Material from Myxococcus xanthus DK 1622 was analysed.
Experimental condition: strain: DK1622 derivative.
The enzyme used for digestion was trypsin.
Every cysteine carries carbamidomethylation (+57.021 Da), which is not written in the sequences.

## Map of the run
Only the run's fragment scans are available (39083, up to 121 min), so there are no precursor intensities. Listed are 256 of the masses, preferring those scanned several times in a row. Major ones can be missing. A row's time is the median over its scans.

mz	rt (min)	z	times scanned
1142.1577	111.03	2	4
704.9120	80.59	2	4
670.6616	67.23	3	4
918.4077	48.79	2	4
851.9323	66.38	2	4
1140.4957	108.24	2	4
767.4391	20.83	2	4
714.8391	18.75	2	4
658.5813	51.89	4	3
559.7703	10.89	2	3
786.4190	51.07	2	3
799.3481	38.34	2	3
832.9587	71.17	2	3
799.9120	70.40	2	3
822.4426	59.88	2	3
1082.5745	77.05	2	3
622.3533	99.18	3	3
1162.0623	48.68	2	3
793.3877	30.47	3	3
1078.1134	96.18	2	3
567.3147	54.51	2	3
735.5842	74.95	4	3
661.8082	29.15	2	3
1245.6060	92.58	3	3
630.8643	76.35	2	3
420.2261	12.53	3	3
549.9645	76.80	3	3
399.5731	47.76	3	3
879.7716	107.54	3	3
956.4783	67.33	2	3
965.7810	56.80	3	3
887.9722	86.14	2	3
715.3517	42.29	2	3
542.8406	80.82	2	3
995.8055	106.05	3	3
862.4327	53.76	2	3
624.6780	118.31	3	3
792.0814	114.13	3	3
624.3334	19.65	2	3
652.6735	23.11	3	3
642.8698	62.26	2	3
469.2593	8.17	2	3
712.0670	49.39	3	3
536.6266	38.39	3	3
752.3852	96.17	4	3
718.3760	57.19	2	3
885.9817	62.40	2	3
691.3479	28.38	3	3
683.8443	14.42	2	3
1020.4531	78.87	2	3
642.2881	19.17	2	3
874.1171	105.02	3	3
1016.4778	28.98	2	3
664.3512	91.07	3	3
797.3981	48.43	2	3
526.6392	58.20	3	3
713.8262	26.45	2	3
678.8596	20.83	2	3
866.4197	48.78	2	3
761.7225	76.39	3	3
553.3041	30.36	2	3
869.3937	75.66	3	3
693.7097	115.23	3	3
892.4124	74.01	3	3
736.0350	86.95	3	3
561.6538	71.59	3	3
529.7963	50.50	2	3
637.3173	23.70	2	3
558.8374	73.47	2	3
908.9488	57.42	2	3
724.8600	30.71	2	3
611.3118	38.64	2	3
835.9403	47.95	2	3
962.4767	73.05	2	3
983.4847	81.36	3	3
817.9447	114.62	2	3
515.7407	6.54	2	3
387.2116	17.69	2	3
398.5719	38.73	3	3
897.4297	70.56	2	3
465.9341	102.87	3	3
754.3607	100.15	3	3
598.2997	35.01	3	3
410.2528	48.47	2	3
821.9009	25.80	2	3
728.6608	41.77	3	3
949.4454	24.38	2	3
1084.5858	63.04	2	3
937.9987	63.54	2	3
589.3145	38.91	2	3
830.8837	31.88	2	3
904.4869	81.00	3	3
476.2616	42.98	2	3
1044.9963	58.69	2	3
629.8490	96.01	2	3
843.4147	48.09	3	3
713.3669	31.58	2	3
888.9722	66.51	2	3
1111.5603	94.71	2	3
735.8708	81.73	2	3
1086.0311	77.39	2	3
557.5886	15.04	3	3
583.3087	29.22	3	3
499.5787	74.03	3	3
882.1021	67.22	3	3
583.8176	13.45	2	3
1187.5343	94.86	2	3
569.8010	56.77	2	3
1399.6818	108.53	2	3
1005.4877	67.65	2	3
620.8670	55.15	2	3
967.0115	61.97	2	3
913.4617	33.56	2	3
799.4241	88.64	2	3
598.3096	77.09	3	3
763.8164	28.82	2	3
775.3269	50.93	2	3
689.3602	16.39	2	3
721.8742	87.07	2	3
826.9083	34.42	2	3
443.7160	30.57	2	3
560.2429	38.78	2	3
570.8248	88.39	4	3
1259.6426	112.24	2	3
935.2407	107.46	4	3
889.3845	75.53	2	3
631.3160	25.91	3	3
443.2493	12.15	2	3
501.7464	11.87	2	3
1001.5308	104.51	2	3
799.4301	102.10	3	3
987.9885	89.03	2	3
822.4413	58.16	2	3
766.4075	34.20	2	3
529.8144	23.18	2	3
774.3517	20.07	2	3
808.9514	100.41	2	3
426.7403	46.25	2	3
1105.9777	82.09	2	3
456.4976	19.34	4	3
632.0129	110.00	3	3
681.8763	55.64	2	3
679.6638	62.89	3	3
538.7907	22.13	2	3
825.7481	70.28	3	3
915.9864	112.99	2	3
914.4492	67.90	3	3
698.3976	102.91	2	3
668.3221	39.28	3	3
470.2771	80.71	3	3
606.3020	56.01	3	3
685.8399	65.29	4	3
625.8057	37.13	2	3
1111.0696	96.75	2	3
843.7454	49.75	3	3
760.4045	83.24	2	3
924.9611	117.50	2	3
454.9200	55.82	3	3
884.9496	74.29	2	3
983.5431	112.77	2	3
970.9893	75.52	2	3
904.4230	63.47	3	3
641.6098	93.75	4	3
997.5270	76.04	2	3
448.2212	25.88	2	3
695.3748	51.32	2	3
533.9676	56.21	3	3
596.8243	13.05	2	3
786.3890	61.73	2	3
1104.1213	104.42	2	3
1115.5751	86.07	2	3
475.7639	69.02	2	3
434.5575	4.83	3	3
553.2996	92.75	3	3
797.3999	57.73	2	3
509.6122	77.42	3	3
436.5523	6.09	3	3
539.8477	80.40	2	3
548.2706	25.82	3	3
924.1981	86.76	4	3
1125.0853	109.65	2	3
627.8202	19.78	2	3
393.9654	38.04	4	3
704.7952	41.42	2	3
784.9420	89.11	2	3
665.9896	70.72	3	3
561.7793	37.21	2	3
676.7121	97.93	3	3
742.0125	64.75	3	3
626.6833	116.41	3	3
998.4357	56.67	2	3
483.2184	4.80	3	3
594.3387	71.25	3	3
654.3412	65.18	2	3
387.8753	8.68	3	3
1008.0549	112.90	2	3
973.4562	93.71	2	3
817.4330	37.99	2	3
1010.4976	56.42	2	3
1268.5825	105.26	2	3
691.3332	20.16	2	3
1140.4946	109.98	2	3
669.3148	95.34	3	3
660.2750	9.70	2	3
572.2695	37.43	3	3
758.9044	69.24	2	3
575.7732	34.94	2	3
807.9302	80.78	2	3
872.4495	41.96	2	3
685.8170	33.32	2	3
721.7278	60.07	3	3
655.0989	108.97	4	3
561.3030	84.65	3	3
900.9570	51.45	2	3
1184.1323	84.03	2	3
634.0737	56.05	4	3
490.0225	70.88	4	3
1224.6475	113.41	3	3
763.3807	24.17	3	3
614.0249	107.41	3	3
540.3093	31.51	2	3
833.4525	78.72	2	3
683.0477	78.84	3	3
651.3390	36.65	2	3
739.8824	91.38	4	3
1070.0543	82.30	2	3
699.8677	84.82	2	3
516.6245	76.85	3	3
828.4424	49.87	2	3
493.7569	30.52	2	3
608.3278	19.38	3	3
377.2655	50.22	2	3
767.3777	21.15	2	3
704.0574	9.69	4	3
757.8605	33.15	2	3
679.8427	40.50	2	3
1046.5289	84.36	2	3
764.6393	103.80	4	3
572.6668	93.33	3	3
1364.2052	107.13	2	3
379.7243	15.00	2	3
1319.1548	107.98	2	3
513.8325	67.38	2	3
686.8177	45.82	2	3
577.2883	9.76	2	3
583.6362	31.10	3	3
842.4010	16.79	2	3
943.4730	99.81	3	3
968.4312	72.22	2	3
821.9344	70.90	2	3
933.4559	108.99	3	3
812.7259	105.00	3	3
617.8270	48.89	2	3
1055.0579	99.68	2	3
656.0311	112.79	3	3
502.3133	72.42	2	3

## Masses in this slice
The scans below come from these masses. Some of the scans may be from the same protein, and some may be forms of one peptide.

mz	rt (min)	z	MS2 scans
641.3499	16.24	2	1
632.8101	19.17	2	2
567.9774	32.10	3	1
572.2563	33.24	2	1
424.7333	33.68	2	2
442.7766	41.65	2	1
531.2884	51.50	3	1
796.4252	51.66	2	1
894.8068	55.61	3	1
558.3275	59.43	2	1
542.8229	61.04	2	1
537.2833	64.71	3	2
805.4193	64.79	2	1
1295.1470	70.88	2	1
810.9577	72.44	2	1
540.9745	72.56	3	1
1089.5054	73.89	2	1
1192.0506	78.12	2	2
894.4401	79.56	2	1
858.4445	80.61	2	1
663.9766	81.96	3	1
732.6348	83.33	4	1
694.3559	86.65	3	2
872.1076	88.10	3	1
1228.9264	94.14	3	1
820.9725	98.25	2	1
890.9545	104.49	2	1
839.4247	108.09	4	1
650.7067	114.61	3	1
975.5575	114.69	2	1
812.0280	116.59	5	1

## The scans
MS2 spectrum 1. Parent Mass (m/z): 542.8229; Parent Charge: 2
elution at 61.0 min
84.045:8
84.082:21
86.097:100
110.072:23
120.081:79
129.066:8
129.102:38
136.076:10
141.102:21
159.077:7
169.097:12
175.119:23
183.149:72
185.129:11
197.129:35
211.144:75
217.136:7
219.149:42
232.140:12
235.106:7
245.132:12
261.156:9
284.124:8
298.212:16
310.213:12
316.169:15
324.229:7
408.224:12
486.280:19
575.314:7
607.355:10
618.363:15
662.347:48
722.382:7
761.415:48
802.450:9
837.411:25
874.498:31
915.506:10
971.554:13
Hits:
#1 IPLVSTLEGR [secure, 99%]
Source protein: Polyketide synthase (MXAN_4297, Q1D4F1)
Assigned peaks: [(175.119, "y1"), (232.140, "y2"), (575.314, "y5"), (662.347, "y6"), (761.415, "y7"), (874.498, "y8"), (971.554, "y9"), (486.280, "y9(2+)"), (211.144, "b2"), (324.229, "b3"), (183.149, "a2"), (310.213, "internal PLV"), (84.045, "imm E-18"), (86.097, "imm L/I")]

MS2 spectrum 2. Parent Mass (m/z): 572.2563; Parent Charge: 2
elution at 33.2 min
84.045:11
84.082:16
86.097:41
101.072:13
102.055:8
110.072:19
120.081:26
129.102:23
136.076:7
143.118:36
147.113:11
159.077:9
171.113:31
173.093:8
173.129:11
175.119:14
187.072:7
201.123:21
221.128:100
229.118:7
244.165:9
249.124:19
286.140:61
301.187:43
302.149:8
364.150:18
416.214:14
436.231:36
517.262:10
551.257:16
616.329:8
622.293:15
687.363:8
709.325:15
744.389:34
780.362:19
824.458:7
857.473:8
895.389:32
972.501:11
Hits:
#1 TFDASADGFGR [secure, 99%]
Source protein: Polyketide synthase (MXAN_4297, Q1D4F1)
Assigned peaks: [(175.119, "y1"), (436.231, "y4"), (551.257, "y5"), (622.293, "y6"), (709.325, "y7"), (780.362, "y8"), (895.389, "y9"), (249.124, "b2"), (364.150, "b3"), (221.128, "a2"), (120.081, "imm F")]
Probable second peptide in the scan: VADLGAVTDGPK [z=2] - y1 147.113, b2 171.113, y2 244.165, b3 286.140, y3 301.187, y4 416.214, y5 517.262, y6 616.329, y7 687.363, y8 744.389, y9 857.473, y10 972.501

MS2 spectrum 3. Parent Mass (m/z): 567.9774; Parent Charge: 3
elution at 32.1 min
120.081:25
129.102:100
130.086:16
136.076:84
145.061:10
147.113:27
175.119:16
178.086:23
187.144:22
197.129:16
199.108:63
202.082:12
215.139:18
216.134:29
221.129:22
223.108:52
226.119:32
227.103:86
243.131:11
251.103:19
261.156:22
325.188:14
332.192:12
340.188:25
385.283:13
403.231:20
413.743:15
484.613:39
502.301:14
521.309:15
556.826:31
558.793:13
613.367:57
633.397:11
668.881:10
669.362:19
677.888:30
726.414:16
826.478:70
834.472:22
Hits:
#1 YSPELASKPQVVAANK [secure, 99%]
Source protein: GTPase Obg (obg, Q1DC95)
Assigned peaks: [(147.113, "y1"), (261.156, "y2"), (332.192, "y3"), (403.231, "y4"), (502.301, "y5"), (826.478, "y8"), (413.743, "y8(2+)"), (521.309, "y10(2+)"), (556.826, "y11(2+)"), (613.367, "y12(2+)"), (677.888, "y13(2+)"), (726.414, "y14(2+)"), (484.613, "y14(3+)"), (251.103, "b2"), (129.102, "y1-18"), (130.086, "y1-17"), (668.881, "y13-18(2+)"), (223.108, "a2"), (199.108, "internal PE-28"), (216.134, "internal SK"), (226.119, "internal PQ"), (227.103, "internal PE"), (325.188, "internal PQV"), (340.188, "internal PEL"), (136.076, "imm Y")]

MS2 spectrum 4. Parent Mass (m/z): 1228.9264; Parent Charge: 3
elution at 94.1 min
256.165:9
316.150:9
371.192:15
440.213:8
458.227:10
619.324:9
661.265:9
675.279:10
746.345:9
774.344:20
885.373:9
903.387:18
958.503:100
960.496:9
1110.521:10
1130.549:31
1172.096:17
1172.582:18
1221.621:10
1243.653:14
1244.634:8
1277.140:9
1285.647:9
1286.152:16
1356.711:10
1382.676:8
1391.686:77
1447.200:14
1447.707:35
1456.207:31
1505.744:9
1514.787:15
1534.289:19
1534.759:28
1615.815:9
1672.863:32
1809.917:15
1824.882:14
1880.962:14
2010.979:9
Hits:
#1 AALDSCGVEPDQVGYIEAHGTGTLLGDPIEMEALR [secure, 99%]
Source protein: Polyketide synthase (MXAN_4297, Q1D4F1)
Assigned peaks: [(619.324, "y5"), (958.503, "y8"), (1130.549, "y10"), (1356.711, "y12"), (1514.787, "y14"), (1672.863, "y16"), (1809.917, "y17"), (1880.962, "y18"), (1172.096, "y22(2+)"), (1221.621, "y23(2+)"), (1285.647, "y24(2+)"), (1391.686, "y26(2+)"), (1456.207, "y27(2+)"), (1505.744, "y28(2+)"), (256.165, "b3"), (371.192, "b4"), (458.227, "b5"), (675.279, "b7"), (774.344, "b8"), (903.387, "b9"), (1277.140, "y24-17(2+)"), (1382.676, "y26-18(2+)"), (1447.200, "y27-18(2+)"), (1447.707, "y27-17(2+)"), (440.213, "b5-18"), (885.373, "b9-18"), (746.345, "a8"), (316.150, "internal LDS"), (1286.152, "y24(2+) M+1")]

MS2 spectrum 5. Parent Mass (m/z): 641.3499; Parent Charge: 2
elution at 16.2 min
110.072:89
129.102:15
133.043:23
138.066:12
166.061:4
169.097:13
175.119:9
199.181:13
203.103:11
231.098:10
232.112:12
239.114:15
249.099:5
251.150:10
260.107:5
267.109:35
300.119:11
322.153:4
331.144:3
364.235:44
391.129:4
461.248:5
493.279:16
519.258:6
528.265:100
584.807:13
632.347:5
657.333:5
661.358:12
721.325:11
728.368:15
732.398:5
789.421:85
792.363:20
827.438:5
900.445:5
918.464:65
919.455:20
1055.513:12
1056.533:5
Hits:
#1 LLHEGATVTQGR [secure, 99%]
Source protein: Oxidoreductase, 2OG-Fe(II) oxygenase family (MXAN_2218, Q1DA84)
Assigned peaks: [(175.119, "y1"), (461.248, "y4"), (661.358, "y6"), (732.398, "y7"), (789.421, "y8"), (918.464, "y9"), (1055.513, "y10"), (528.265, "y10(2+)"), (584.807, "y11(2+)"), (364.235, "b3"), (493.279, "b4"), (900.445, "y9-18"), (519.258, "y10-18(2+)"), (199.181, "a2"), (632.347, "precursor-18(2+)"), (239.114, "internal HE-28"), (249.099, "internal HE-18"), (251.150, "internal LH"), (267.109, "internal HE"), (110.072, "imm H")]

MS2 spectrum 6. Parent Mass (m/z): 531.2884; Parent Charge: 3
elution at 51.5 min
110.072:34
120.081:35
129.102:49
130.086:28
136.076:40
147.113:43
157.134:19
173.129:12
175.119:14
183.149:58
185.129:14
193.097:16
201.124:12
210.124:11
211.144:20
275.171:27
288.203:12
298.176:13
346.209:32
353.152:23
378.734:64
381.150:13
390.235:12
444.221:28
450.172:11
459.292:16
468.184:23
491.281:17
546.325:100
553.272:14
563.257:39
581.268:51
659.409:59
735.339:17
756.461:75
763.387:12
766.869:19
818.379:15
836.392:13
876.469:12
Hits:
#1 GDAHSLPGTPLSLAGAK [secure, 99%]
Source protein: Polyketide synthase (MXAN_4297, Q1D4F1)
Assigned peaks: [(147.113, "y1"), (275.171, "y3"), (346.209, "y4"), (459.292, "y5"), (546.325, "y6"), (659.409, "y7"), (756.461, "y8"), (378.734, "y8(2+)"), (381.150, "b4"), (468.184, "b5"), (581.268, "b6"), (735.339, "b8"), (836.392, "b9"), (129.102, "y1-18"), (130.086, "y1-17"), (201.124, "y2-17"), (450.172, "b5-18"), (563.257, "b6-18"), (818.379, "b9-18"), (553.272, "a6"), (157.134, "internal LA-28"), (183.149, "internal LP-28"), (185.129, "internal LA"), (211.144, "internal LP"), (298.176, "internal SLP"), (110.072, "imm H")]

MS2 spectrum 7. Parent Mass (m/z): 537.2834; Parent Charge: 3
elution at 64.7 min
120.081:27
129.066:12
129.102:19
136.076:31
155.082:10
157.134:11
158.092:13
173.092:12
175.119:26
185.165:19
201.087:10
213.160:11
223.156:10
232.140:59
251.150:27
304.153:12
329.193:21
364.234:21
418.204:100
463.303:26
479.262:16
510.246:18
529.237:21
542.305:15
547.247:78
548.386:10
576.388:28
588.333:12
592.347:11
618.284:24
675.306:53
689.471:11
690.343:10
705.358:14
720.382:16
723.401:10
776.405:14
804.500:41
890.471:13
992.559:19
Hits:
#1 VLIHLIDMGAEGEGR [secure, 99%]
Source protein: GTPase Obg (obg, Q1DC95)
Assigned peaks: [(175.119, "y1"), (232.140, "y2"), (418.204, "y4"), (547.247, "y5"), (618.284, "y6"), (675.306, "y7"), (213.160, "b2"), (463.303, "b4"), (576.388, "b5"), (689.471, "b6"), (804.500, "b7"), (992.559, "b9"), (158.092, "y1-17"), (529.237, "y5-18"), (690.343, "y13-18(2+)"), (185.165, "a2"), (129.066, "internal GA"), (173.092, "internal AE-28"), (201.087, "internal AE"), (223.156, "internal IH-28"), (251.150, "internal IH"), (364.234, "internal LIH"), (479.262, "internal HLID")]
Probable second peptide in the scan: AHPGFPIIAYNVPGR [z=3] - y3 329.193, b5 510.246, y5 542.305, b7 720.382, y7 776.405

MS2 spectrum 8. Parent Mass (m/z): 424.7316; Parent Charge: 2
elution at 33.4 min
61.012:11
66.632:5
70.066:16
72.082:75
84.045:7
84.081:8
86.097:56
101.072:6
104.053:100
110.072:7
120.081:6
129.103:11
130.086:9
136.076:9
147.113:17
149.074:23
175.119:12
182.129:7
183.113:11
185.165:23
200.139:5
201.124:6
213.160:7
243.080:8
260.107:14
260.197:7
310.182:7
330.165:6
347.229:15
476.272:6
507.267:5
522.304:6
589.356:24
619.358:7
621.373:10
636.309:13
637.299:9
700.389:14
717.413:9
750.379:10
Hits:
#1 MQLESLK [uncertain, 50%]
#2 MQIESLK [uncertain, 50%]
These differ only by I and L, which have the same mass.
Source protein: Keratin, type I cytoskeletal 14 (KRT14, P02533, Homo sapiens) (or a close relative), a common contaminant
Assigned peaks under the best match: [(147.113, "y1"), (260.197, "y2"), (347.229, "y3"), (476.272, "y4"), (589.356, "y5"), (717.413, "y6"), (260.107, "b2"), (129.103, "y1-18"), (130.086, "y1-17"), (700.389, "y6-17"), (243.080, "b2-17"), (183.113, "internal SL-18"), (201.124, "internal SL"), (330.165, "internal LES"), (84.045, "imm E-18"), (84.081, "imm K-17"), (86.097, "imm L/I"), (101.072, "imm Q"), (104.053, "imm M")]

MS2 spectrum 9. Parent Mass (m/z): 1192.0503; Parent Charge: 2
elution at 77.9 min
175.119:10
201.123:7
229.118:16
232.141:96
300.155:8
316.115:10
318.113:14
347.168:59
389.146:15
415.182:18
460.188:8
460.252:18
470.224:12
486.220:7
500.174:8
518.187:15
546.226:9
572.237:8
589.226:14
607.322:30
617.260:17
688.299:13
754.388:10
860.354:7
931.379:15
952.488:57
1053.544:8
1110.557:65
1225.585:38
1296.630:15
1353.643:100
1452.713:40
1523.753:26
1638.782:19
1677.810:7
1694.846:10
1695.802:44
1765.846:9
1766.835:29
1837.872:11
Hits:
#1 EMREAESAFVTAQ(deam)AERSAADGR [uncertain, 45%]
#2 none of these [uncertain, 55%]
Source protein: Efflux RND transporter periplasmic adaptor subunit (HNV28_27440, A0A7Y4MTY0), if the peptide is right
Assigned peaks: [(175.119, "y1"), (232.141, "y2"), (347.168, "y3"), (1766.835, "y17"), (1837.872, "y18")]

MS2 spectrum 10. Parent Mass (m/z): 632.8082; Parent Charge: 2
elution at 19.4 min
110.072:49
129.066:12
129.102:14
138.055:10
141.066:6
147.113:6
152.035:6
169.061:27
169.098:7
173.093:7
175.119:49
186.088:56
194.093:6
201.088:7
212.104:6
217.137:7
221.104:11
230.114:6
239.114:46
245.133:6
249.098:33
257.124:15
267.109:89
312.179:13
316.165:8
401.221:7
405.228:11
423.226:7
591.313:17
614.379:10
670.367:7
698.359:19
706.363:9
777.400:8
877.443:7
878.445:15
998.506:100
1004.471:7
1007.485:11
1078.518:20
Hits:
#1 HEPAFIEEHR [probable, 90%]
Source protein: Polyketide synthase (MXAN_4297, Q1D4F1)
Assigned peaks: [(175.119, "y1"), (312.179, "y2"), (998.506, "y8"), (267.109, "b2"), (249.098, "b2-18"), (239.114, "a2"), (169.098, "internal PA"), (316.165, "internal PAF"), (110.072, "imm H")]

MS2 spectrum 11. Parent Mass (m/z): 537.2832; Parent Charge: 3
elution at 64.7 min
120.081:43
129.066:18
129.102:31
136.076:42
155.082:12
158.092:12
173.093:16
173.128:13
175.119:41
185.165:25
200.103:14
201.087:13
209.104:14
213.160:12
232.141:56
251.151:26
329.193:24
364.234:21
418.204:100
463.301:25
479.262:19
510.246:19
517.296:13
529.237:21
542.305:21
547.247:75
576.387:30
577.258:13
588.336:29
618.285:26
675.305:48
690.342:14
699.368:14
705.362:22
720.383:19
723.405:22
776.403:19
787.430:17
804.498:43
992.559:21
The same precursor as scan 7 and at about the same time. Recurring here: scan 7's b7, b9, y1, y2, y4, y5, y6 and y7.
Hits:
#1 VLIHLIDMGAEGEGR [secure, 99%]
Source protein: GTPase Obg (obg, Q1DC95)
Assigned peaks: [(175.119, "y1"), (232.141, "y2"), (418.204, "y4"), (547.247, "y5"), (618.285, "y6"), (675.305, "y7"), (213.160, "b2"), (463.301, "b4"), (576.387, "b5"), (804.498, "b7"), (992.559, "b9"), (158.092, "y1-17"), (529.237, "y5-18"), (690.342, "y13-18(2+)"), (185.165, "a2"), (129.066, "internal GA"), (173.093, "internal AE-28"), (201.087, "internal AE"), (251.151, "internal IH"), (364.234, "internal LIH"), (479.262, "internal HLID")]
Probable second peptide in the scan: AHPGFPIIAYNVPGR [z=3] - b2 209.104, y3 329.193, b5 510.246, y5 542.305, b7 720.383, y7 776.403

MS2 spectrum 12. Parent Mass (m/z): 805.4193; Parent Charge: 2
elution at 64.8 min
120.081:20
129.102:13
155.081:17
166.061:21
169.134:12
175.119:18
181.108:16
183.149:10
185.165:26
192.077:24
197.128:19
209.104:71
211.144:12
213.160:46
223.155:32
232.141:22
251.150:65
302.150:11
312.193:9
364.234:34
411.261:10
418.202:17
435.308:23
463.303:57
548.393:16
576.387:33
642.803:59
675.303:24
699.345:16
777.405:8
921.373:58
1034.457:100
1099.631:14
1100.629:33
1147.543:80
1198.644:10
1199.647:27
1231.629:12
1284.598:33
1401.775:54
Same neutral mass as scan 11, at another charge and at about the same time. The peaks in common include that scan's b2, b4, b5, y1, y2, y4 and y7.
Hits:
#1 VLIHLIDMGAEGEGR [secure, 99%]
Source protein: GTPase Obg (obg, Q1DC95)
Assigned peaks: [(175.119, "y1"), (232.141, "y2"), (418.202, "y4"), (675.303, "y7"), (921.373, "y9"), (1034.457, "y10"), (1147.543, "y11"), (1284.598, "y12"), (642.803, "y12(2+)"), (699.345, "y13(2+)"), (213.160, "b2"), (463.303, "b4"), (576.387, "b5"), (185.165, "a2"), (435.308, "a4"), (548.393, "a5"), (223.155, "internal IH-28"), (251.150, "internal IH"), (364.234, "internal LIH")]

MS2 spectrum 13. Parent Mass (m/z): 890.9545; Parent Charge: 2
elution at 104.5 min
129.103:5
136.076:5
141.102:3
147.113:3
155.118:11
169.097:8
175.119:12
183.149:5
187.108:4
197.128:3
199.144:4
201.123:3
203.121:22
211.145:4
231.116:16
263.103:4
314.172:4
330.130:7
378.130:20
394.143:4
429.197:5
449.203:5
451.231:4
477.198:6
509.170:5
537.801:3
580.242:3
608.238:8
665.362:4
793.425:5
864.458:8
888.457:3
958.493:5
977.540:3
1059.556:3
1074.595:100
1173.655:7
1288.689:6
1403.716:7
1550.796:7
Hits:
#1 VMFDDVPLAQTLFER [secure, 99%]
Source protein: Oxidoreductase, 2OG-Fe(II) oxygenase family (MXAN_2218, Q1DA84)
Assigned peaks: [(175.119, "y1"), (451.231, "y3"), (665.362, "y5"), (793.425, "y6"), (864.458, "y7"), (977.540, "y8"), (1074.595, "y9"), (537.801, "y9(2+)"), (1173.655, "y10"), (1288.689, "y11"), (1403.716, "y12"), (1550.796, "y13"), (231.116, "b2"), (608.238, "b5"), (203.121, "a2"), (580.242, "a5"), (183.149, "internal PL-28"), (197.128, "internal VP"), (211.145, "internal PL"), (263.103, "internal FD"), (330.130, "internal DDV"), (378.130, "internal FDD"), (394.143, "internal MFD"), (477.198, "internal FDDV"), (509.170, "internal MFDD")]

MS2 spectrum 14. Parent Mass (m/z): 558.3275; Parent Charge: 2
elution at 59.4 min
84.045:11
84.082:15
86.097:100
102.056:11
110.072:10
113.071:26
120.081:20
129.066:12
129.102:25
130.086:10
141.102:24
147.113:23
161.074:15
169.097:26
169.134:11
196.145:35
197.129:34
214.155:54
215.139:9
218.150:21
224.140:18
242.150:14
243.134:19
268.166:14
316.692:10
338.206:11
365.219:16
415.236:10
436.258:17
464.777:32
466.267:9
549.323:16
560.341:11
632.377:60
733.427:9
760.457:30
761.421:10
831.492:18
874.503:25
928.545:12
Hits:
#1 QILEPVAFAK [secure, 99%]
Source protein: Polyketide synthase (MXAN_4297, Q1D4F1)
Assigned peaks: [(147.113, "y1"), (218.150, "y2"), (365.219, "y3"), (436.258, "y4"), (268.166, "y5(2+)"), (632.377, "y6"), (316.692, "y6(2+)"), (761.421, "y7"), (874.503, "y8"), (242.150, "b2"), (129.102, "y1-18"), (130.086, "y1-17"), (224.140, "b2-18"), (338.206, "b3-17"), (466.267, "b4-18"), (733.427, "b7-18"), (214.155, "a2"), (549.323, "precursor-18(2+)"), (169.134, "internal PV-28"), (197.129, "internal PV"), (215.139, "internal LE-28"), (243.134, "internal LE"), (415.236, "internal PVAF"), (84.045, "imm E-18"), (84.082, "imm K-17"), (86.097, "imm L/I"), (102.056, "imm E"), (120.081, "imm F")]

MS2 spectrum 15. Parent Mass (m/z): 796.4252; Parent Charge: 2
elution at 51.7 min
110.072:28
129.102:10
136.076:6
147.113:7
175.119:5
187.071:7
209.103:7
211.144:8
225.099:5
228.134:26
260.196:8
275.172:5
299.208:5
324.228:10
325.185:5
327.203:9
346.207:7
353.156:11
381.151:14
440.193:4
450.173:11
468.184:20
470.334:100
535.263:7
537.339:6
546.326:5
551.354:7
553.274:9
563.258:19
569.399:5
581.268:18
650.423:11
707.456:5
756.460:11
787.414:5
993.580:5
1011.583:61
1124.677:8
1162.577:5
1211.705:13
Same neutral mass as scan 6, at another charge and at about the same time. Recurring here: scan 6's b4, b5, b6, y1, y3, y4, y6 and y8.
Hits:
#1 GDAHSLPGTPLSLAGAK [secure, 99%]
Source protein: Polyketide synthase (MXAN_4297, Q1D4F1)
Assigned peaks: [(147.113, "y1"), (275.172, "y3"), (346.207, "y4"), (546.326, "y6"), (756.460, "y8"), (1011.583, "y11"), (1124.677, "y12"), (1211.705, "y13"), (381.151, "b4"), (468.184, "b5"), (581.268, "b6"), (129.102, "y1-18"), (993.580, "y11-18"), (450.173, "b5-18"), (563.258, "b6-18"), (353.156, "a4"), (553.274, "a6"), (787.414, "precursor-18(2+)"), (187.071, "internal DA"), (209.103, "internal AH"), (211.144, "internal LP"), (225.099, "internal HS"), (110.072, "imm H")]

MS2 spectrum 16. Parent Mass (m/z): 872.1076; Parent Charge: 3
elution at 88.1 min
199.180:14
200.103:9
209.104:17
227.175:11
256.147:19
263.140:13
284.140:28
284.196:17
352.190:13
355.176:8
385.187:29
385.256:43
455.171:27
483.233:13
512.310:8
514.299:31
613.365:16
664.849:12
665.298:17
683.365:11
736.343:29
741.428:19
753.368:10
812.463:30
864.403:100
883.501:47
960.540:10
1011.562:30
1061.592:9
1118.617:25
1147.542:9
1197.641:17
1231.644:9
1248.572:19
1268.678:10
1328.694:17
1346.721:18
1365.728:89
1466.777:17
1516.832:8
Hits: no peptide assigned

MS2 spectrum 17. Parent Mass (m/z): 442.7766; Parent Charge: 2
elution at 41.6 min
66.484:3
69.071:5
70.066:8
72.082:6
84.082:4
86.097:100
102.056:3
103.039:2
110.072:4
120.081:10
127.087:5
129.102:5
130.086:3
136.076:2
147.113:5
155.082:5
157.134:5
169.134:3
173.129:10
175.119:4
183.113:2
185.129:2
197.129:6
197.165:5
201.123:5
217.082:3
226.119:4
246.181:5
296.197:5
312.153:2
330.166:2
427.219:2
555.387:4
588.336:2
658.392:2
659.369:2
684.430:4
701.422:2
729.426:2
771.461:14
Hits:
#1 ISELPVVK [secure, 98%]
Source protein: Polyketide synthase (MXAN_4297, Q1D4F1)
Assigned peaks: [(147.113, "y1"), (246.181, "y2"), (555.387, "y5"), (684.430, "y6"), (771.461, "y7"), (201.123, "b2"), (330.166, "b3"), (129.102, "y1-18"), (130.086, "y1-17"), (183.113, "b2-18"), (312.153, "b3-18"), (173.129, "a2"), (169.134, "internal PV-28"), (197.129, "internal PV"), (217.082, "internal SE"), (296.197, "internal PVV"), (427.219, "internal SELP"), (70.066, "imm P"), (72.082, "imm V"), (84.082, "imm K-17"), (86.097, "imm L/I"), (102.056, "imm E")]

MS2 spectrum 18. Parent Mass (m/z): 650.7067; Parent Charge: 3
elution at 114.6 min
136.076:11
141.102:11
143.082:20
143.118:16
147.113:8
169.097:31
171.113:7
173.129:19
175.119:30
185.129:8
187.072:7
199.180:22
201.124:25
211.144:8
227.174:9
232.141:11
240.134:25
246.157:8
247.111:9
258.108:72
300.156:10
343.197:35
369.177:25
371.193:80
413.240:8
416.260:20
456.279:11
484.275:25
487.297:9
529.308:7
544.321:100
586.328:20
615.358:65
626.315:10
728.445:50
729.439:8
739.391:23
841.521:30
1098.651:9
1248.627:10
Hits:
#1 AADLIPAAESGLLLAGAALGR [secure, 99%]
Source protein: ADP-ribosylglycohydrolase family protein (MXAN_4452, Q1D400)
Assigned peaks: [(175.119, "y1"), (232.141, "y2"), (416.260, "y4"), (487.297, "y5"), (544.321, "y6"), (615.358, "y7"), (728.445, "y8"), (841.521, "y9"), (1098.651, "y12"), (143.082, "b2"), (258.108, "b3"), (371.193, "b4"), (484.275, "b5"), (343.197, "a4"), (456.279, "a5"), (141.102, "internal PA-28"), (143.118, "internal GL-28"), (169.097, "internal PA"), (171.113, "internal GL"), (185.129, "internal LA"), (187.072, "internal AD"), (199.180, "internal LI-28"), (211.144, "internal IP"), (227.174, "internal LI"), (240.134, "internal PAA"), (300.156, "internal ADL"), (369.177, "internal PAAE"), (413.240, "internal ADLI")]

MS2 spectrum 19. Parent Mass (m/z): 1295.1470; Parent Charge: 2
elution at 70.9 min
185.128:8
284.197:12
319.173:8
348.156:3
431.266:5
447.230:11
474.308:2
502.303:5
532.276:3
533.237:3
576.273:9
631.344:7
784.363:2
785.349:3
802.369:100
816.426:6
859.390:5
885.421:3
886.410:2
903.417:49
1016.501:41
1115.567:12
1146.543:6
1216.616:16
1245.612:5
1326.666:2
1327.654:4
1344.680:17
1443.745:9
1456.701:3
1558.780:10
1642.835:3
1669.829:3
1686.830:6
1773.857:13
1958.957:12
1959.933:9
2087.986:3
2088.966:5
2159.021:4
Hits:
#1 ALVFAEGQSQDVQTVLTPEEQGSR [secure, 99%]
Source protein: Polyketide synthase (MXAN_4297, Q1D4F1)
Assigned peaks: [(319.173, "y3"), (447.230, "y4"), (576.273, "y5"), (802.369, "y7"), (903.417, "y8"), (1016.501, "y9"), (1115.567, "y10"), (1216.616, "y11"), (1344.680, "y12"), (1443.745, "y13"), (1558.780, "y14"), (1686.830, "y15"), (1773.857, "y16"), (1958.957, "y18"), (2087.986, "y19"), (2159.021, "y20"), (185.128, "b2"), (284.197, "b3"), (431.266, "b4"), (502.303, "b5"), (631.344, "b6"), (816.426, "b8"), (1146.543, "b11"), (1245.612, "b12"), (784.363, "y7-18"), (785.349, "y7-17"), (1326.666, "y12-18"), (1327.654, "y12-17"), (1456.701, "b14-18"), (1669.829, "b16-17"), (474.308, "a5"), (348.156, "internal FAE")]

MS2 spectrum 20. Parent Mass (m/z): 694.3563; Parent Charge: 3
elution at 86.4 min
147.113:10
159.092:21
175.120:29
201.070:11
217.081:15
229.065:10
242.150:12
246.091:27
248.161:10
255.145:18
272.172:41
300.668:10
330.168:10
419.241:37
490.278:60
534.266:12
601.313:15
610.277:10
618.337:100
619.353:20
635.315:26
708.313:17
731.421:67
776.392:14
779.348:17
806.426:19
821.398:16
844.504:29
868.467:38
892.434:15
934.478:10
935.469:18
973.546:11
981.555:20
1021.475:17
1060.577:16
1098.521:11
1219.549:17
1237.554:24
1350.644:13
Hits:
#1 MNPEHVALESELLQAFPR [secure, 99%]
Source protein: Polyketide synthase (MXAN_4297, Q1D4F1)
Assigned peaks: [(175.120, "y1"), (272.172, "y2"), (419.241, "y3"), (490.278, "y4"), (618.337, "y5"), (731.421, "y6"), (844.504, "y7"), (973.546, "y8"), (1060.577, "y9"), (246.091, "b2"), (708.313, "b6"), (779.348, "b7"), (892.434, "b8"), (1021.475, "b9"), (1237.554, "b11"), (1350.644, "b12"), (255.145, "y2-17"), (601.313, "y5-17"), (229.065, "b2-17"), (1219.549, "b11-18"), (610.277, "b11-18(2+)"), (217.081, "internal ES"), (242.150, "internal LQ"), (330.168, "internal LES"), (534.266, "internal PEHVA")]

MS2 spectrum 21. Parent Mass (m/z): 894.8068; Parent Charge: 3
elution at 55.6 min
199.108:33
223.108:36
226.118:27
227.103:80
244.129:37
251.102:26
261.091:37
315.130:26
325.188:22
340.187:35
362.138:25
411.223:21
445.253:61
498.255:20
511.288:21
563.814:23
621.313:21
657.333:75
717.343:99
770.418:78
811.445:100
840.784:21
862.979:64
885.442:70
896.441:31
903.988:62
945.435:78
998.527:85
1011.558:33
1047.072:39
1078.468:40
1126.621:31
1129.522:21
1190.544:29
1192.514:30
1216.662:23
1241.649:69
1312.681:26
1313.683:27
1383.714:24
Against scan 3, this peptide measures about 980.49 Da heavier. Shared peaks include scan 3's b2. Moved by the same mass, divided by the ion's charge: scan 3's y2 to 1241.649 (y11 here), y3 to 1312.681 (y12 here), y4 to 1383.714 (y13 here), y8(2+) to 903.988 (y17(2+) here), y10(2+) to 1011.558 (y19(2+) here).
Hits:
#1 YSPELASKPQVVAAN(deam)KLDLPDAQAR [secure, 99%]
Source protein: GTPase Obg (obg, Q1DC95)
Assigned peaks: [(445.253, "y4"), (657.333, "y6"), (770.418, "y7"), (885.442, "y8"), (998.527, "y9"), (1126.621, "y10"), (563.814, "y10(2+)"), (1241.649, "y11"), (1312.681, "y12"), (1383.714, "y13"), (903.988, "y17(2+)"), (1011.558, "y19(2+)"), (1047.072, "y20(2+)"), (1216.662, "y23(2+)"), (811.445, "y23(3+)"), (251.102, "b2"), (223.108, "a2"), (199.108, "internal PE-28"), (226.118, "internal PQ"), (227.103, "internal PE"), (244.129, "internal N(deam)K"), (315.130, "internal DAQ"), (325.188, "internal PQV"), (340.187, "internal PEL"), (411.223, "internal PELA"), (498.255, "internal PELAS"), (1313.683, "y12 M+1")]

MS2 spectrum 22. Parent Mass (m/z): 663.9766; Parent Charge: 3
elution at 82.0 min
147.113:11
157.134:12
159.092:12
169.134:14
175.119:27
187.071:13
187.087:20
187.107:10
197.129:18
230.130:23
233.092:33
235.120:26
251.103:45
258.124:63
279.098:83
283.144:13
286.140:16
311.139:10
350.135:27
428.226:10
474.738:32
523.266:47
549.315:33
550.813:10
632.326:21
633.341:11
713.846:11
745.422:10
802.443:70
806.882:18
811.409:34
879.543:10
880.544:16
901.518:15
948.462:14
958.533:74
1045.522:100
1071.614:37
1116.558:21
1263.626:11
Hits:
#1 YDVGEYFAPHFDGAFVR [secure, 99%]
Source protein: Oxidoreductase, 2OG-Fe(II) oxygenase family (MXAN_2218, Q1DA84)
Assigned peaks: [(175.119, "y1"), (549.315, "y5"), (811.409, "y7"), (948.462, "y8"), (474.738, "y8(2+)"), (1045.522, "y9"), (523.266, "y9(2+)"), (1116.558, "y10"), (1263.626, "y11"), (713.846, "y12(2+)"), (806.882, "y14(2+)"), (279.098, "b2"), (251.103, "a2"), (187.071, "internal GE"), (235.120, "internal PH"), (283.144, "internal YF-28"), (286.140, "internal VGE"), (311.139, "internal YF"), (350.135, "internal GEY")]
Probable second peptide in the scan: AWLGVGIQDLTR [z=2] - b2 258.124, y6 745.422, y7 802.443, y9 958.533, y10 1071.614

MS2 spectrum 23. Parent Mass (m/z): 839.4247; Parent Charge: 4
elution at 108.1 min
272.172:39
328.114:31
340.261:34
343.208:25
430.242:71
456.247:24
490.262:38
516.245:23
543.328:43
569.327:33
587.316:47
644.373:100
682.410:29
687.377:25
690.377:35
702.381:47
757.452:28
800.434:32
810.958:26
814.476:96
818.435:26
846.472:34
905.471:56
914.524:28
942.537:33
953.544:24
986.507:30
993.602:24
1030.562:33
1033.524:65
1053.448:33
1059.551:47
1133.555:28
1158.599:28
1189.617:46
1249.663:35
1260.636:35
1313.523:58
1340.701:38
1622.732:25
Hits:
#1 MSYAFHSTQMEPVLKPFAEAFQGLTLSAPR [probable, 90%]
Source protein: Polyketide synthase (MXAN_4297, Q1D4F1)
Assigned peaks: [(272.172, "y2"), (343.208, "y3"), (430.242, "y4"), (543.328, "y5"), (644.373, "y6"), (757.452, "y7"), (814.476, "y8"), (942.537, "y9"), (1053.448, "b9"), (1313.523, "b11"), (1622.732, "b14"), (1133.555, "b20(2+)"), (914.524, "y17-18(2+)"), (516.245, "internal PFAEA")]

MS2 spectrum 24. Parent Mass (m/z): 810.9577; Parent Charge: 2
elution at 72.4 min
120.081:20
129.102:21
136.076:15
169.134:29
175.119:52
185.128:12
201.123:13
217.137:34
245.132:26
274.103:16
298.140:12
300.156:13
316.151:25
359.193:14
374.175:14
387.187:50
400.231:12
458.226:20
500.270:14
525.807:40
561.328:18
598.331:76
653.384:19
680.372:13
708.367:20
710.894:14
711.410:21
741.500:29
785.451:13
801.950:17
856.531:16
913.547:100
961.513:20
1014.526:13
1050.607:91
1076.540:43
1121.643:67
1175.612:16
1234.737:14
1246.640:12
Hits:
#1 LSDALAHGDAILGVIR [secure, 99%]
Source protein: Polyketide synthase (MXAN_4297, Q1D4F1)
Assigned peaks: [(175.119, "y1"), (741.500, "y7"), (856.531, "y8"), (913.547, "y9"), (1050.607, "y10"), (525.807, "y10(2+)"), (1121.643, "y11"), (561.328, "y11(2+)"), (1234.737, "y12"), (653.384, "y13(2+)"), (710.894, "y14(2+)"), (201.123, "b2"), (316.151, "b3"), (387.187, "b4"), (500.270, "b5"), (708.367, "b7"), (298.140, "b3-18"), (359.193, "a4"), (680.372, "a7"), (801.950, "precursor-18(2+)"), (185.128, "internal AL"), (274.103, "internal SDA"), (300.156, "internal DAL")]

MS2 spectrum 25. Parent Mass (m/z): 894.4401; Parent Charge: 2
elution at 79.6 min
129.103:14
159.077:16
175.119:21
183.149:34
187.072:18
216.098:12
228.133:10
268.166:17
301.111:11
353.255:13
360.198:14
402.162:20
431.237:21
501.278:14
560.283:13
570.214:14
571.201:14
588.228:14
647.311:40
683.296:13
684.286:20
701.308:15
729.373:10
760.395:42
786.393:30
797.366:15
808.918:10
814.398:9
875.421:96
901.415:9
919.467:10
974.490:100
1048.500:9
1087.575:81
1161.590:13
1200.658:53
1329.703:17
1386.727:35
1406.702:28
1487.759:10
Hits:
#1 DANTGELLVDLSEAGQR [secure, 99%]
Source protein: GTPase Obg (obg, Q1DC95)
Assigned peaks: [(175.119, "y1"), (360.198, "y3"), (431.237, "y4"), (560.283, "y5"), (647.311, "y6"), (760.395, "y7"), (875.421, "y8"), (974.490, "y9"), (1087.575, "y10"), (1200.658, "y11"), (1329.703, "y12"), (1386.727, "y13"), (1487.759, "y14"), (187.072, "b2"), (301.111, "b3"), (402.162, "b4"), (588.228, "b6"), (701.308, "b7"), (814.398, "b8"), (570.214, "b6-18"), (571.201, "b6-17"), (683.296, "b7-18"), (684.286, "b7-17"), (797.366, "b8-17"), (159.077, "a2"), (216.098, "internal NT")]

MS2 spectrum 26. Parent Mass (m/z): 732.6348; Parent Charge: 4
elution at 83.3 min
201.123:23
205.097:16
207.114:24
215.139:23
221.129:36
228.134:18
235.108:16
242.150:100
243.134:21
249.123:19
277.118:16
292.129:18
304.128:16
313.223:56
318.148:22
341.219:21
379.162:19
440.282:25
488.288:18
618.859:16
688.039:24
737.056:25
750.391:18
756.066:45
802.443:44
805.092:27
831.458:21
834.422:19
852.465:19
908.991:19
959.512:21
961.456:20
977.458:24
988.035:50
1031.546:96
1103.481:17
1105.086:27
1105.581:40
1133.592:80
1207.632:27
Hits:
#1 IAGVSSFGFSGTNVHMVVEEAPVLARPR [probable, 90%]
Source protein: Polyketide synthase (MXAN_4297, Q1D4F1)
Assigned peaks: [(440.282, "y8(2+)"), (618.859, "y11(2+)"), (802.443, "y14(2+)"), (908.991, "y16(2+)"), (959.512, "y17(2+)"), (988.035, "y18(2+)"), (1031.546, "y19(2+)"), (688.039, "y19(3+)"), (1105.086, "y20(2+)"), (737.056, "y20(3+)"), (1133.592, "y21(2+)"), (756.066, "y21(3+)"), (805.092, "y22(3+)"), (242.150, "b3"), (341.219, "b4"), (313.223, "a4"), (205.097, "internal FG"), (207.114, "internal SF-28"), (228.134, "internal AGV"), (235.108, "internal SF"), (292.129, "internal SFG"), (379.162, "internal SSFG"), (1105.581, "y20(2+) M+1")]

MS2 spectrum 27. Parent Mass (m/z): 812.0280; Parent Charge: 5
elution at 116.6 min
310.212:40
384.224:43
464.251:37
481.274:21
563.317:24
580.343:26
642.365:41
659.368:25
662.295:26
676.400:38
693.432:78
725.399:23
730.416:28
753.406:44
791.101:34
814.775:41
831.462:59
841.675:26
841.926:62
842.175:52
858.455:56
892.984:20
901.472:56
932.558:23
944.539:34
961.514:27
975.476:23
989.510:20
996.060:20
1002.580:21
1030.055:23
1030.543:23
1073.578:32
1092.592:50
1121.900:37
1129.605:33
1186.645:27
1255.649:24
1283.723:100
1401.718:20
Hits:
#1 VLGNPVLPAACYVEMALGAAHHATSGGKPLELTAIELER [secure, 99%]
Source protein: Polyketide synthase (MXAN_4297, Q1D4F1)
Assigned peaks: [(659.368, "y5"), (730.416, "y6"), (831.462, "y7"), (944.539, "y8"), (1073.578, "y9"), (1186.645, "y10"), (1283.723, "y11"), (642.365, "y11(2+)"), (892.984, "y17(2+)"), (961.514, "y18(2+)"), (1030.055, "y19(2+)"), (1129.605, "y22(2+)"), (753.406, "y22(3+)"), (791.101, "y23(3+)"), (814.775, "y24(3+)"), (858.455, "y25(3+)"), (901.472, "y26(3+)"), (1121.900, "y32(3+)"), (384.224, "b4"), (481.274, "b5"), (580.343, "b6"), (693.432, "b7"), (932.558, "b10"), (1092.592, "b11"), (1255.649, "b12"), (464.251, "b5-17"), (563.317, "b6-17"), (676.400, "b7-17"), (310.212, "internal PVL"), (662.295, "internal PAACYV")]

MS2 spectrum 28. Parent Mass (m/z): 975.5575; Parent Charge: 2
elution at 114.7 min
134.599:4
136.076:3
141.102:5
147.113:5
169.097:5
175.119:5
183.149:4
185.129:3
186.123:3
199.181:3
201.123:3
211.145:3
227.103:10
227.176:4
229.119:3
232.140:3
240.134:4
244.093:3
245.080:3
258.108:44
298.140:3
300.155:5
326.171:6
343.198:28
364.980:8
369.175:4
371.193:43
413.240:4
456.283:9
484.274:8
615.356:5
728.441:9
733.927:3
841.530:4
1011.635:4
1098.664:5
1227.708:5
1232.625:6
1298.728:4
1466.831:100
Same neutral mass as scan 18, in a different charge state and at about the same time. The peaks in common include scan 18's b4, b5, y1, y2, y7, y8, y9 and y12.
Hits:
#1 AADLIPAAESGLLLAGAALGR [secure, 99%]
Source protein: ADP-ribosylglycohydrolase family protein (MXAN_4452, Q1D400)
Assigned peaks: [(175.119, "y1"), (232.140, "y2"), (615.356, "y7"), (728.441, "y8"), (841.530, "y9"), (1011.635, "y11"), (1098.664, "y12"), (1227.708, "y13"), (1298.728, "y14"), (1466.831, "y16"), (733.927, "y16(2+)"), (258.108, "b3"), (371.193, "b4"), (484.274, "b5"), (343.198, "a4"), (456.283, "a5"), (141.102, "internal PA-28"), (169.097, "internal PA"), (183.149, "internal IP-28"), (185.129, "internal LA"), (199.181, "internal LI-28"), (201.123, "internal DL-28"), (211.145, "internal IP"), (227.176, "internal LI"), (229.119, "internal DL"), (240.134, "internal PAA"), (300.155, "internal ADL"), (369.175, "internal PAAE"), (413.240, "internal ADLI")]

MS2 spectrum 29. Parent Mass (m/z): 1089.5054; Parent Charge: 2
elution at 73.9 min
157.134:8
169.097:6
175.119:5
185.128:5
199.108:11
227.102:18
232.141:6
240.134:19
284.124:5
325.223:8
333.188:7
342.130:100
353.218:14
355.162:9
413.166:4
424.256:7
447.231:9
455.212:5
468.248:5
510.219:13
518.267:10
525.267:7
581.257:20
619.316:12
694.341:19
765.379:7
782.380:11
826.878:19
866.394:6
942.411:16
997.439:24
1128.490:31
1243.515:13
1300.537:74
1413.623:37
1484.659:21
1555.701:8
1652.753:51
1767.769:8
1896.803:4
Hits:
#1 ALPEDPAALGDWCYTANTGR [secure, 99%]
Source protein: Polyketide synthase (MXAN_4297, Q1D4F1)
Assigned peaks: [(175.119, "y1"), (232.141, "y2"), (333.188, "y3"), (447.231, "y4"), (518.267, "y5"), (619.316, "y6"), (782.380, "y7"), (942.411, "y8"), (1128.490, "y9"), (1243.515, "y10"), (1300.537, "y11"), (1413.623, "y12"), (1484.659, "y13"), (1555.701, "y14"), (1652.753, "y15"), (826.878, "y15(2+)"), (1767.769, "y16"), (1896.803, "y17"), (997.439, "y18(2+)"), (185.128, "b2"), (694.341, "b7"), (765.379, "b8"), (157.134, "a2"), (169.097, "internal PA"), (199.108, "internal PE-28"), (227.102, "internal PE"), (240.134, "internal PAA"), (284.124, "internal DPA"), (342.130, "internal PED"), (353.218, "internal PAAL"), (355.162, "internal DPAA"), (413.166, "internal EDPA"), (455.212, "internal LPED"), (510.219, "internal PEDPA"), (525.267, "internal PAALGD"), (581.257, "internal PEDPAA")]

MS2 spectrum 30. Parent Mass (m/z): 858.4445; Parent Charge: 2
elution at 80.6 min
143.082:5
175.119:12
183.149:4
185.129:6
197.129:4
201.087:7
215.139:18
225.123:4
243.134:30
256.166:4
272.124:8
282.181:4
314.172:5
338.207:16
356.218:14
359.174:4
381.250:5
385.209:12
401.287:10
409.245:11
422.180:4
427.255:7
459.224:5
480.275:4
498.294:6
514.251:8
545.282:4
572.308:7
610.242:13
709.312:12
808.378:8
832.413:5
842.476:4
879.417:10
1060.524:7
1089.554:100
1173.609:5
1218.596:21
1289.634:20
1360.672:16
Hits:
#1 ELLAAEPIAVVGMSCR [secure, 99%]
Source protein: Polyketide synthase (MXAN_4297, Q1D4F1)
Assigned peaks: [(175.119, "y1"), (422.180, "y3"), (610.242, "y5"), (709.312, "y6"), (808.378, "y7"), (879.417, "y8"), (1089.554, "y10"), (545.282, "y10(2+)"), (1218.596, "y11"), (1289.634, "y12"), (1360.672, "y13"), (243.134, "b2"), (356.218, "b3"), (427.255, "b4"), (498.294, "b5"), (225.123, "b2-18"), (338.207, "b3-18"), (409.245, "b4-18"), (215.139, "a2"), (143.082, "internal AA"), (185.129, "internal LA"), (201.087, "internal AE"), (256.166, "internal LAA"), (272.124, "internal AAE"), (282.181, "internal PIA"), (381.250, "internal PIAV"), (385.209, "internal LAAE")]
Probable second peptide in the scan: VMQWIDICGAVAAQR [z=2] - b3 359.174, y8 832.413, y10 1060.524, y11 1173.609

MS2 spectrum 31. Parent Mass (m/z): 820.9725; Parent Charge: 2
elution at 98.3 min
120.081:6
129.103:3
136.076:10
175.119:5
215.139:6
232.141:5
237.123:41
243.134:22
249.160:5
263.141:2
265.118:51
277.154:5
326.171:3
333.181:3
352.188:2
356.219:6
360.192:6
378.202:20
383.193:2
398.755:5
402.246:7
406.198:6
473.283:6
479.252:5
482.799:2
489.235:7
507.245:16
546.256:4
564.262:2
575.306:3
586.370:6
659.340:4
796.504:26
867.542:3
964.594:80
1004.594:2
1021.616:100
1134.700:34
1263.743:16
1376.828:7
Hits:
#1 TYLELGPAPILAGIGR [secure, 99%]
Source protein: Polyketide synthase (MXAN_4297, Q1D4F1)
Assigned peaks: [(175.119, "y1"), (232.141, "y2"), (402.246, "y4"), (473.283, "y5"), (586.370, "y6"), (796.504, "y8"), (398.755, "y8(2+)"), (867.542, "y9"), (964.594, "y10"), (482.799, "y10(2+)"), (1021.616, "y11"), (1134.700, "y12"), (1263.743, "y13"), (1376.828, "y14"), (265.118, "b2"), (378.202, "b3"), (507.245, "b4"), (1004.594, "y11-17"), (360.192, "b3-18"), (489.235, "b4-18"), (659.340, "b6-18"), (237.123, "a2"), (479.252, "a4"), (215.139, "internal LE-28"), (243.134, "internal LE"), (249.160, "internal YL-28"), (277.154, "internal YL"), (356.219, "internal LEL"), (406.198, "internal YLE"), (136.076, "imm Y")]

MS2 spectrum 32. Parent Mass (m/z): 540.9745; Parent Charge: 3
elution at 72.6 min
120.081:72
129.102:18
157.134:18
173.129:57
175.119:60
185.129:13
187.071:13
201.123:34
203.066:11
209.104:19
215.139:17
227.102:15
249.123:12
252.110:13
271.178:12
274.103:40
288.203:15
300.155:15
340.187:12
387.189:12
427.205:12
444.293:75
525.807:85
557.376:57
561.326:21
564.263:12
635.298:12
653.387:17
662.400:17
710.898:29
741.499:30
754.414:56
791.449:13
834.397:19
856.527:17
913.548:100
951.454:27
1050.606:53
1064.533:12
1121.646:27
Same neutral mass as scan 24, in a different charge state and at about the same time. Recurring here: that scan's y8, y9, y10, y10(2+), y11, y11(2+), y13(2+) and y14(2+).
Hits:
#1 LSDALAHGDAILGVIR [secure, 99%]
Source protein: Polyketide synthase (MXAN_4297, Q1D4F1)
Assigned peaks: [(175.119, "y1"), (288.203, "y2"), (444.293, "y4"), (557.376, "y5"), (741.499, "y7"), (856.527, "y8"), (913.548, "y9"), (1050.606, "y10"), (525.807, "y10(2+)"), (1121.646, "y11"), (561.326, "y11(2+)"), (653.387, "y13(2+)"), (710.898, "y14(2+)"), (754.414, "y15(2+)"), (201.123, "b2"), (387.189, "b4"), (951.454, "b10"), (1064.533, "b11"), (271.178, "y2-17"), (173.129, "a2"), (157.134, "internal AL-28"), (185.129, "internal AL"), (187.071, "internal DA"), (203.066, "internal SD"), (209.104, "internal AH"), (274.103, "internal SDA"), (300.155, "internal DAL")]

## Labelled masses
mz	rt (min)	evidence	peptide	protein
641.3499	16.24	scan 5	LLHEGATVTQGR	Oxidoreductase, 2OG-Fe(II) oxygenase family (Q1DA84)
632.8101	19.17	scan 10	HEPAFIEEHR	Polyketide synthase (Q1D4F1)
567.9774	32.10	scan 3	YSPELASKPQVVAANK	obg
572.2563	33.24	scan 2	TFDASADGFGR	Polyketide synthase (Q1D4F1)
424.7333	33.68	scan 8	MQLESLK (I or L uncertain)	KRT14 of Homo sapiens (or a close relative), a contaminant
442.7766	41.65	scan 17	ISELPVVK	Polyketide synthase (Q1D4F1)
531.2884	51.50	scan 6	GDAHSLPGTPLSLAGAK	Polyketide synthase (Q1D4F1)
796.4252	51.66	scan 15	GDAHSLPGTPLSLAGAK	Polyketide synthase (Q1D4F1)
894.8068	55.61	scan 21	YSPELASKPQVVAAN(deam)KLDLPDAQAR	obg
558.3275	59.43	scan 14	QILEPVAFAK	Polyketide synthase (Q1D4F1)
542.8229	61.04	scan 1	IPLVSTLEGR	Polyketide synthase (Q1D4F1)
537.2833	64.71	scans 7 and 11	VLIHLIDMGAEGEGR	obg
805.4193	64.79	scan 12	VLIHLIDMGAEGEGR	obg
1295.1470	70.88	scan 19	ALVFAEGQSQDVQTVLTPEEQGSR	Polyketide synthase (Q1D4F1)
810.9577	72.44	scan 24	LSDALAHGDAILGVIR	Polyketide synthase (Q1D4F1)
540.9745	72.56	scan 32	LSDALAHGDAILGVIR	Polyketide synthase (Q1D4F1)
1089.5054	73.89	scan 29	ALPEDPAALGDWCYTANTGR	Polyketide synthase (Q1D4F1)
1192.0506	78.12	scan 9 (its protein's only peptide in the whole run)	EMREAESAFVTAQ(deam)AERSAADGR (only a guess)	Efflux RND transporter periplasmic adaptor subunit (A0A7Y4MTY0), if the peptide is right (rests on one peptide)
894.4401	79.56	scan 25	DANTGELLVDLSEAGQR	obg
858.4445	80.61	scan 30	ELLAAEPIAVVGMSCR	Polyketide synthase (Q1D4F1)
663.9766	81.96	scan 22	YDVGEYFAPHFDGAFVR	Oxidoreductase, 2OG-Fe(II) oxygenase family (Q1DA84)
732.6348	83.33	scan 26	IAGVSSFGFSGTNVHMVVEEAPVLARPR	Polyketide synthase (Q1D4F1)
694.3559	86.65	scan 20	MNPEHVALESELLQAFPR	Polyketide synthase (Q1D4F1)
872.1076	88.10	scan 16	no label	-
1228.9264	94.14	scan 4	AALDSCGVEPDQVGYIEAHGTGTLLGDPIEMEALR	Polyketide synthase (Q1D4F1)
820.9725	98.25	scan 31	TYLELGPAPILAGIGR	Polyketide synthase (Q1D4F1)
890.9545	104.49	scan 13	VMFDDVPLAQTLFER	Oxidoreductase, 2OG-Fe(II) oxygenase family (Q1DA84)
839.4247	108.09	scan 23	MSYAFHSTQMEPVLKPFAEAFQGLTLSAPR	Polyketide synthase (Q1D4F1)
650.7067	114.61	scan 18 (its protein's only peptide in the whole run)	AADLIPAAESGLLLAGAALGR	ADP-ribosylglycohydrolase family protein (Q1D400) (rests on one peptide)
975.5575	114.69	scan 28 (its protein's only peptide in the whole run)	AADLIPAAESGLLLAGAALGR	ADP-ribosylglycohydrolase family protein (Q1D400) (rests on one peptide)
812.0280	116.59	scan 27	VLGNPVLPAACYVEMALGAAHHATSGGKPLELTAIELER	Polyketide synthase (Q1D4F1)

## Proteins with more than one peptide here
- Scans 1, 2, 4, 6, 10, 14, 15, 17, 19, 20, 23, 24, 26, 27, 29, 30, 31 and 32: 16 peptides of Polyketide synthase (MXAN_4297, Q1D4F1). These scans cover residues 8-15, 28-43, 255-265, 277-292, 319-353, 436-463, 493-512, 746-785, 800-809, 821-836, 922-938, 949-1021 and 1049-1066 of its 1829 residues.
- Scans 3, 7, 11, 12, 21 and 25: 4 peptides of GTPase Obg (obg, Q1DC95). These scans cover residues 98-114, 240-254 and 270-294 of its 485 residues.
- Scans 5, 13 and 22: 3 peptides of Oxidoreductase, 2OG-Fe(II) oxygenase family (MXAN_2218, Q1DA84). These scans cover residues 77-91, 118-134 and 180-191 of its 206 residues.